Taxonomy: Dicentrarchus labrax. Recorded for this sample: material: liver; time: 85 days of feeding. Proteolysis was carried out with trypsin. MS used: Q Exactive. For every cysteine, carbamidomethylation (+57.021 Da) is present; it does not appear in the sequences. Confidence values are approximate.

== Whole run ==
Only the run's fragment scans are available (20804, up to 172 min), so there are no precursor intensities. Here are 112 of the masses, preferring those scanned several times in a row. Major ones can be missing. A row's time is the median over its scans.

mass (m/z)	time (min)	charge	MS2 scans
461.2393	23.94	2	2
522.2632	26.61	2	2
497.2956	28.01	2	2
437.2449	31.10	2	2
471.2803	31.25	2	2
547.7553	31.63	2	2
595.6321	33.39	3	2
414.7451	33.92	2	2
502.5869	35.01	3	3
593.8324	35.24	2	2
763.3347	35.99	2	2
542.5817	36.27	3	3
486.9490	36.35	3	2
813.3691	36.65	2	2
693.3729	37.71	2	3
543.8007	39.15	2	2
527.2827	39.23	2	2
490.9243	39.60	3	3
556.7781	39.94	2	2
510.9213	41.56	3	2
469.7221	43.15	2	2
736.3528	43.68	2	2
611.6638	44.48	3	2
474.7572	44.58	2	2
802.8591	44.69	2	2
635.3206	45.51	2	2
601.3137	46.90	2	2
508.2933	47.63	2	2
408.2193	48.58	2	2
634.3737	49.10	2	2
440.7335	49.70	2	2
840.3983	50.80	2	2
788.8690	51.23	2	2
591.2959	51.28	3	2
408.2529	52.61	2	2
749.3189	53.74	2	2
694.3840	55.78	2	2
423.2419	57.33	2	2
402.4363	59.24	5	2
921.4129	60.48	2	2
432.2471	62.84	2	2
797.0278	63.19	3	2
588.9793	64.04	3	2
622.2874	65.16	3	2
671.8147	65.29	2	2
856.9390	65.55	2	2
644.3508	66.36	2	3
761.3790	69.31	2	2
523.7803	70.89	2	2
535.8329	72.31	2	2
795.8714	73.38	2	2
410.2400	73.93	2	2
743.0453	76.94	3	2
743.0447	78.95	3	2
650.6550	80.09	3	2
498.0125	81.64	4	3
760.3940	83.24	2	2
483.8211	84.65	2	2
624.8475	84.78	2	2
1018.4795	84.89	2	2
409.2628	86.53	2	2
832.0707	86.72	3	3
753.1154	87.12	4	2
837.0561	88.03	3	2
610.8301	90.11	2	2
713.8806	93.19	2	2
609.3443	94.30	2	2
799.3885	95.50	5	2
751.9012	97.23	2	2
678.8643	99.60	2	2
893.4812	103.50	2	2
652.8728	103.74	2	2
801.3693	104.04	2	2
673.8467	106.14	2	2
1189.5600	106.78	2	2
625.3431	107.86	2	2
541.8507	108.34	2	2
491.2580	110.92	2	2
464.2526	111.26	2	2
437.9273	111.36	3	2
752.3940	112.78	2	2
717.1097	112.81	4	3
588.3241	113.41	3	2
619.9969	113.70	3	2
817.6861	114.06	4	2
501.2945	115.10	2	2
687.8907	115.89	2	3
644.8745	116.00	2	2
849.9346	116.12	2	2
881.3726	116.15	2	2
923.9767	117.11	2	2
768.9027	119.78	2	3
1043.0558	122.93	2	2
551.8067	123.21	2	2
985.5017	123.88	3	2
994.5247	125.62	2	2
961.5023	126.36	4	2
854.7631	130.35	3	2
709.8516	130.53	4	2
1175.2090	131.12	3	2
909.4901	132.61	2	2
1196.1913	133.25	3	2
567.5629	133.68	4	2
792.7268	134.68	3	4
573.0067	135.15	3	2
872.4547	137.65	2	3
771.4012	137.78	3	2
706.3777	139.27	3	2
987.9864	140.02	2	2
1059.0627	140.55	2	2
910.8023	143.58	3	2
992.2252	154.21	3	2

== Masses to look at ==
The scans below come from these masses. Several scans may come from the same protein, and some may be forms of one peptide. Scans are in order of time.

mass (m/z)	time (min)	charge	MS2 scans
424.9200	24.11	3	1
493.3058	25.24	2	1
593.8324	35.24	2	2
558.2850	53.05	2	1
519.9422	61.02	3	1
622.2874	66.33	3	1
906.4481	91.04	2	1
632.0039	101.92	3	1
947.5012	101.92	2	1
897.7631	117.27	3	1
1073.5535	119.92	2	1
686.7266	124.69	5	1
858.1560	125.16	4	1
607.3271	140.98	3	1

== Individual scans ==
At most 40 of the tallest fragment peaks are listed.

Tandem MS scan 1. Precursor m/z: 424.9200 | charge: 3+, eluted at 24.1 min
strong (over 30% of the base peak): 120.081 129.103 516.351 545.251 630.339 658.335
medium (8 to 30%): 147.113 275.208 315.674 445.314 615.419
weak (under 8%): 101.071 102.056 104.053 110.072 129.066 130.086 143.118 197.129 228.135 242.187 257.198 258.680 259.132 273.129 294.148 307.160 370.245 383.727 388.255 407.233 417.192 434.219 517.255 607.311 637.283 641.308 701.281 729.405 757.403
Call: MREQLVAGLKK
Conf.: 99%
Protein: Aspartate aminotransferase (LOC127351628, A0A8C4EX55)
Fragment ions:
Imm-Q	101.071
Imm-E	102.056
Imm-M	104.053
int(AG)	129.066
y(1)-H2O	129.103
y(1)-NH3	130.086
y(1)	147.113
int(VAG)	228.135
int(LK)	242.187
y(2)-H2O	257.198
y(5)^2	258.680
b(4)^2	273.129
y(2)	275.208
int(AGLK)	370.245
b(3)	417.192
y(4)	445.314
y(5)	516.351
a(4)	517.255
b(4)	545.251
y(6)	615.419
a(5)	630.339
b(5)-NH3	641.308
b(5)	658.335
a(6)	729.405
b(6)	757.403

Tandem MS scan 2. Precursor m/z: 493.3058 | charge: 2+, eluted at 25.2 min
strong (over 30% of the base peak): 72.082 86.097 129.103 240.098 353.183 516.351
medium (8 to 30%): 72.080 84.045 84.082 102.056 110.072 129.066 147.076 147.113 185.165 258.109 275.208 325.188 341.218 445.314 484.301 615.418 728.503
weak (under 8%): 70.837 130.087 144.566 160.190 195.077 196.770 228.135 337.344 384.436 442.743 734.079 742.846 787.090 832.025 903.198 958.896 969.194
Compared with scan 1, this peptide measures about 287.14 Da lighter. Shared peaks include scan 1's y(1), y(2), y(4), y(5) and y(6). Shifted by that mass: that scan's b(4) to 258.109 (b(2) here).
Call: EQLVAGLKK
Conf.: 99%
Protein: Aspartate aminotransferase (LOC127351628, A0A8C4EX55)
Fragment ions:
Imm-V	72.082
Imm-E-H2O	84.045
Imm-K-NH3	84.082
Imm-L/I	86.097
a(1)	102.056
int(AG)	129.066
y(1)-H2O	129.103
y(1)-NH3	130.087
y(1)	147.113
int(VAG)	228.135
b(2)-H2O	240.098
b(2)	258.109
y(2)	275.208
int(QLV)	341.218
b(3)-H2O	353.183
y(4)	445.314
precursor-H2O^2	484.301
y(5)	516.351
y(6)	615.418
y(7)	728.503

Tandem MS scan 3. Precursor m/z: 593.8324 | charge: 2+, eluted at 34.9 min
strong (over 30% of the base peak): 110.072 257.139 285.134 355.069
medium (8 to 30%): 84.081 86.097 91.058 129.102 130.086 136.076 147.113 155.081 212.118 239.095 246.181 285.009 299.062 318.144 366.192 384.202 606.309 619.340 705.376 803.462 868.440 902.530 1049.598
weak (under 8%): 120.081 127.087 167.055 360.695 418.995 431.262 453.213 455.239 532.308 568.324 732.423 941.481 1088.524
Call: HFVALSTNAVK
Conf.: 99%
Protein: Glucose-6-phosphate isomerase (gpia, A0A8C4GXS2)
Fragment ions:
Imm-K-NH3	84.081
Imm-L/I	86.097
Imm-H	110.072
Imm-F	120.081
y(1)-H2O	129.102
y(1)-NH3	130.086
y(1)	147.113
y(2)	246.181
a(2)	257.139
b(2)	285.134
b(3)-H2O	366.192
b(3)	384.202
y(4)	431.262
b(4)	455.239
y(5)	532.308
b(5)	568.324
y(6)	619.340
y(7)	732.423
y(8)	803.462
y(9)	902.530
b(9)	941.481
y(10)	1049.598

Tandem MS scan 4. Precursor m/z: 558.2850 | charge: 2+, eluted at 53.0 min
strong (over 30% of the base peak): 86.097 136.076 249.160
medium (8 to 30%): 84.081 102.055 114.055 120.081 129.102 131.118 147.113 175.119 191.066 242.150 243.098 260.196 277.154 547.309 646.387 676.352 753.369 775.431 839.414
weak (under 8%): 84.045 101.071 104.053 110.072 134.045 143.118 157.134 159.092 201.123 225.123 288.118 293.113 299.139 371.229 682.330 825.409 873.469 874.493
Call: LYYESAELK
Conf.: 99%
Protein: Phosphorylase b kinase regulatory subunit (phka1a, A0A8C4HTU6)
Fragment ions:
Imm-E-H2O	84.045
Imm-K-NH3	84.081
Imm-L/I	86.097
Imm-E	102.055
y(1)-H2O	129.102
Imm-Y	136.076
y(1)	147.113
a(2)	249.160
y(2)	260.196
b(2)	277.154
int(ESA)	288.118
int(YE)	293.113
y(3)-H2O	371.229
y(5)	547.309
y(6)	676.352
y(7)	839.414

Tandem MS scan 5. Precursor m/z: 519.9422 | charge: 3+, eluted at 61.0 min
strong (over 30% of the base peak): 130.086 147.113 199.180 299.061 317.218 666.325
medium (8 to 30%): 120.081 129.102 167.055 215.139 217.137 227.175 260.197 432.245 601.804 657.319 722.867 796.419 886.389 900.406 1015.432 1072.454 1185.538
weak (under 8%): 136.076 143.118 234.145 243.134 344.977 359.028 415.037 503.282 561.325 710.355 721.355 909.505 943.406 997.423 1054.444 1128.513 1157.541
Call: no reliable match

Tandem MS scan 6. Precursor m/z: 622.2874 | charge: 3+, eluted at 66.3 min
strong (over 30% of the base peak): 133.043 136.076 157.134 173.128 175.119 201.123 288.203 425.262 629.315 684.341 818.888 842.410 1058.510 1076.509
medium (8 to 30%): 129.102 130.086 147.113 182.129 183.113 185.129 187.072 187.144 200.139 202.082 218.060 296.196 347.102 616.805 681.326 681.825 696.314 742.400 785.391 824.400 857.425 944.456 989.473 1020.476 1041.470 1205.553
Call: no peptide assigned

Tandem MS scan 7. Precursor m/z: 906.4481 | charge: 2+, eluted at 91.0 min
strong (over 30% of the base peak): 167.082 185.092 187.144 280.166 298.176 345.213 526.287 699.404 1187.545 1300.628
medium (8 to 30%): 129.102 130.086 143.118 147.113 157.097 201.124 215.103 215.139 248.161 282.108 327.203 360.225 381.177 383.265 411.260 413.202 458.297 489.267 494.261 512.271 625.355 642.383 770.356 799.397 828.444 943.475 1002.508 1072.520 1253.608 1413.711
Call: VDPSLLDEDEGPSLPTK
Conf.: 99%
Protein: Protein RER1 (A0A8C4GJY3)
Fragment ions:
y(1)-H2O	129.102
y(1)-NH3	130.086
y(1)	147.113
int(PS-CO)	157.097
int(PS-H2O)	167.082
int(PS)	185.092
int(SL)	201.124
b(2)	215.103
y(2)	248.161
int(PSL-H2O)	280.166
int(PSL)	298.176
y(3)-H2O	327.203
y(3)	345.213
b(4)-H2O	381.177
int(PSLL)	411.260
int(DPSL)	413.202
y(4)	458.297
b(5)-H2O	494.261
b(5)	512.271
int(PSLLD)	526.287
b(6)	625.355
y(6)	642.383
y(7)	699.404
y(15)^2	799.397
y(8)	828.444
y(9)	943.475
y(10)	1072.520
y(11)	1187.545
y(12)	1300.628
y(13)	1413.711

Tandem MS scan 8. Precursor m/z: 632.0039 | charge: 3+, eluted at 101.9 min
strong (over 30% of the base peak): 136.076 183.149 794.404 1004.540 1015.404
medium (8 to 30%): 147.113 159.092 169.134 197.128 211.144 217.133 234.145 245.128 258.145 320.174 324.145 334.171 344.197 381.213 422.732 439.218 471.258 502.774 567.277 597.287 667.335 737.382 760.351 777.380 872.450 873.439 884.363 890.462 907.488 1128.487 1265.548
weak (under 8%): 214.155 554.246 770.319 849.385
Call: QLDKEYLPIGGLGEFSK
Conf.: 99%
Protein: Aspartate aminotransferase (LOC127351628, A0A8C4EX55)
Fragment ions:
Imm-Y	136.076
y(1)	147.113
int(LP-CO)	183.149
int(LP)	211.144
a(2)	214.155
y(2)	234.145
int(KE)	258.145
y(3)	381.213
y(10)^2	502.774
y(5)	567.277
b(5)-NH3	597.287
y(7)	737.382
b(6)-NH3	760.351
b(6)	777.380
y(8)	794.404
b(7)-H2O	872.450
b(7)-NH3	873.439
b(7)	890.462
y(9)	907.488
y(10)	1004.540

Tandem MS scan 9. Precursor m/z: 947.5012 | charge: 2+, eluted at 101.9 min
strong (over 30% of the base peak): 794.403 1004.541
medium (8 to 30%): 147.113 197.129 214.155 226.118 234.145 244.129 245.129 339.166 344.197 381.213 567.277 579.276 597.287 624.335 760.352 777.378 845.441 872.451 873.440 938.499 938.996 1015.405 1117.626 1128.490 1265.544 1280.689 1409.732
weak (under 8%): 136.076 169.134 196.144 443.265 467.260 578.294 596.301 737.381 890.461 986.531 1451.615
Same neutral mass as scan 8, in a different charge state and at about the same time. Recurring here: scan 8's b(7), y(1), y(2), y(3), y(5), y(7), y(8) and y(10).
Call: QLDKEYLPIGGLGEFSK
Conf.: 99%
Protein: Aspartate aminotransferase (LOC127351628, A0A8C4EX55)
Fragment ions:
Imm-Y	136.076
y(1)	147.113
a(2)	214.155
y(2)	234.145
int(DK)	244.129
b(3)-H2O	339.166
y(3)	381.213
b(4)-H2O	467.260
y(5)	567.277
b(5)-H2O	596.301
b(5)-NH3	597.287
y(7)	737.381
b(6)-NH3	760.352
b(6)	777.378
y(8)	794.403
b(7)-H2O	872.451
b(7)-NH3	873.440
b(7)	890.461
precursor-H2O^2	938.499
precursor-NH3^2	938.996
y(10)-H2O	986.531
y(10)	1004.541
y(11)	1117.626
y(12)	1280.689
y(13)	1409.732

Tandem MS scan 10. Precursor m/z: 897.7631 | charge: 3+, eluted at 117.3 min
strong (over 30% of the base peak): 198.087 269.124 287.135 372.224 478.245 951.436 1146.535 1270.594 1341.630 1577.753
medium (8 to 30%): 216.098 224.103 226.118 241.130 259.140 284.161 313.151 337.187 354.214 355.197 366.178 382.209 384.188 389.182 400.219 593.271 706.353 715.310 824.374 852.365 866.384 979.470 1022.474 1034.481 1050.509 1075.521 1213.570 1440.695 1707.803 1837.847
Call: GGTAIPQSAAMEHVAGYALCLDMTAR
Conf.: 99%
Protein: Oxaloacetate tautomerase FAHD1, mitochondrial (fahd1, A0A8P4G4N3)
Fragment ions:
b(3)-H2O	198.087
b(3)	216.098
int(PQ)	226.118
a(4)	259.140
b(4)-H2O	269.124
b(4)	287.135
int(PQS)	313.151
int(EHV)	366.178
a(5)	372.224
b(5)-H2O	382.209
int(PQSA)	384.188
b(5)	400.219
y(4)	478.245
y(5)	593.271
y(6)	706.353
y(7)	866.384
y(8)	979.470
y(9)	1050.509
y(21)^2	1146.535
y(10)	1213.570
y(11)	1270.594
y(12)	1341.630
y(13)	1440.695
y(14)	1577.753
y(16)	1837.847

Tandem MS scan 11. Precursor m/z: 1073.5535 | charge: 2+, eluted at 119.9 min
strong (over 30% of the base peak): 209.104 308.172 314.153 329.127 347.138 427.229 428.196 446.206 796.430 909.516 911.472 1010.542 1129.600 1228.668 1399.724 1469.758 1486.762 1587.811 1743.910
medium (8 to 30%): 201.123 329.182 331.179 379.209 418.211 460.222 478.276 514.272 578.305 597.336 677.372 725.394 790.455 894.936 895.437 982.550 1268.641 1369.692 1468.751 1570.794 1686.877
Call: ISMAGVTSGNVGYLAQGIHAVT
Conf.: 99%
Protein: Aspartate aminotransferase (LOC127351628, A0A8C4EX55)
Fragment ions:
b(2)	201.123
int(HA)	209.104
int(GIH)	308.172
b(3)-H2O	314.153
int(AGVT)	329.182
int(SMAG)	347.138
int(GIHA)	379.209
y(4)	427.229
b(5)	460.222
y(6)	597.336
y(7)	725.394
y(8)	796.430
y(9)	909.516
y(11)	1129.600
y(12)	1228.668
y(14)	1399.724
y(15)-H2O	1468.751
y(15)-H2O 13C	1469.758
y(15)	1486.762
y(16)-NH3	1570.794
y(16)	1587.811
y(17)	1686.877
y(18)	1743.910

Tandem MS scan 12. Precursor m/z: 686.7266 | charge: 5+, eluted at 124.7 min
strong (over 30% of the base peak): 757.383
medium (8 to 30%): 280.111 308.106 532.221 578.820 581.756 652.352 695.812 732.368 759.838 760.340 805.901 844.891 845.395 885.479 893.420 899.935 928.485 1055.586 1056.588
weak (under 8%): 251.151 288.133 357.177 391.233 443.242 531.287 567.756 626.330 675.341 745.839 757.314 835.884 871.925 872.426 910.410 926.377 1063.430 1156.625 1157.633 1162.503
Call: EGSSHNWQHVIDQIGMFCFTGLKPEQVER
Conf.: 99%
Protein: Aspartate aminotransferase (LOC127351628, A0A8C4EX55)
Fragment ions:
int(FC-CO)	280.111
int(FC)	308.106
int(IDQ)	357.177
y(7)^2	443.242
y(4)	531.287
b(9)^2	532.221
y(10)^2	578.820
b(10)^2	581.756
y(11)^2	652.352
b(12)^2	695.812
y(12)^2	732.368
y(6)	757.383
b(13)^2	759.838
b(13)^2 13C	760.340
y(13)^2	805.901
b(15)-H2O^2	835.884
b(15)^2	844.891
b(15)^2 13C	845.395
y(7)	885.479
y(15)^2	899.935
b(16)^2	910.410
b(8)	926.377
y(9)	1055.586
y(9) 13C	1056.588
b(9)	1063.430
y(10)	1156.625
b(10)	1162.503

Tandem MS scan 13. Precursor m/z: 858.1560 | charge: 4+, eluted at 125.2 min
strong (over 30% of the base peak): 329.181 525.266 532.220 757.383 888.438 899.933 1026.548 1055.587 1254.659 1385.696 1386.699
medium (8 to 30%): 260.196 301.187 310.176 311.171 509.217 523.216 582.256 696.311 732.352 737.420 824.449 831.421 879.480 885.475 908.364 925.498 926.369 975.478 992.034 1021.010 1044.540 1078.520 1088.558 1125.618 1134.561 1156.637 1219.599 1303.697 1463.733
Same neutral mass as scan 12, at another charge and at about the same time. Shared peaks include that scan's b(8), b(9)^2, y(6), y(7), y(9), y(10) and y(15)^2.
Call: EGSSHNWQHVIDQIGMFCFTGLKPEQVER
Conf.: 90%
Protein: Aspartate aminotransferase (LOC127351628, A0A8C4EX55)
Fragment ions:
b(9)-H2O^2	523.216
b(9)^2	532.220
y(6)	757.383
y(7)	885.475
y(15)^2	899.933
b(8)-H2O	908.364
b(8)	926.369
y(9)	1055.587
y(19)^2	1134.561
y(10)	1156.637
y(11)	1303.697
y(12)	1463.733

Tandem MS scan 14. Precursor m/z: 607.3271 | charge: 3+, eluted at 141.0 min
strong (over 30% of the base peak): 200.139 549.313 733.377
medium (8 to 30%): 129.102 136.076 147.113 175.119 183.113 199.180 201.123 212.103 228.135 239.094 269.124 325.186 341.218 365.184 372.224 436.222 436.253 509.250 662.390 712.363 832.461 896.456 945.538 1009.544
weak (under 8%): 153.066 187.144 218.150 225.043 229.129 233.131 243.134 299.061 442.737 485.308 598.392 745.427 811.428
Call: NLINQEVLSM[Oxidation]LLAM[Oxidation]AK
Conf.: 99%
Protein: Glucose-6-phosphate isomerase (gpia, A0A8C4GXS2)
Fragment ions:
y(1)-H2O	129.102
y(1)	147.113
a(2)	200.139
y(2)-NH3	201.123
y(2)	218.150
b(2)	228.135
b(3)	341.218
y(3)	365.184
y(4)-CH4SO	372.224
y(4)	436.222
y(5)-CH4SO	485.308
y(5)	549.313
y(6)-CH4SO	598.392
y(6)	662.390
b(6)	712.363
y(7)-CH4SO	745.427
b(7)	811.428
y(8)-CH4SO	832.461
y(8)	896.456
y(9)-CH4SO	945.538
y(9)	1009.544

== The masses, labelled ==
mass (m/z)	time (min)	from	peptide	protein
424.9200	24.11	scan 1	MREQLVAGLKK	Aspartate aminotransferase (A0A8C4EX55)
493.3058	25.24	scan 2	EQLVAGLKK	Aspartate aminotransferase (A0A8C4EX55)
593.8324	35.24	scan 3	HFVALSTNAVK	gpia
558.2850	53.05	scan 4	LYYESAELK	phka1a
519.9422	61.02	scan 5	not assigned	-
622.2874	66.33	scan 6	not assigned	-
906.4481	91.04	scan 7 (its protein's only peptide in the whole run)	VDPSLLDEDEGPSLPTK	Protein RER1 (A0A8C4GJY3) (rests on one peptide)
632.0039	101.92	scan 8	QLDKEYLPIGGLGEFSK	Aspartate aminotransferase (A0A8C4EX55)
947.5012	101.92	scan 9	QLDKEYLPIGGLGEFSK	Aspartate aminotransferase (A0A8C4EX55)
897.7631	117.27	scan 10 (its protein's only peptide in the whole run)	GGTAIPQSAAMEHVAGYALCLDMTAR	fahd1 (rests on one peptide)
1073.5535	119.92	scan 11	ISMAGVTSGNVGYLAQGIHAVT	Aspartate aminotransferase (A0A8C4EX55)
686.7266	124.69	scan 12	EGSSHNWQHVIDQIGMFCFTGLKPEQVER	Aspartate aminotransferase (A0A8C4EX55)
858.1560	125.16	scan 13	EGSSHNWQHVIDQIGMFCFTGLKPEQVER	Aspartate aminotransferase (A0A8C4EX55)
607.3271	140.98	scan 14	NLINQEVLSM[Oxidation]LLAM[Oxidation]AK	gpia

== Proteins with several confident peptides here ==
- Scans 1, 2, 8, 9, 11, 12 and 13: 5 peptides of Aspartate aminotransferase (LOC127351628, A0A8C4EX55). These scans cover residues 90-106, 353-392 and 407-428 of its 429 residues.
- Scans 3 and 14: 2 peptides of Glucose-6-phosphate isomerase (gpia, A0A8C4GXS2). These scans cover residues 57-72 and 241-251 of its 553 residues.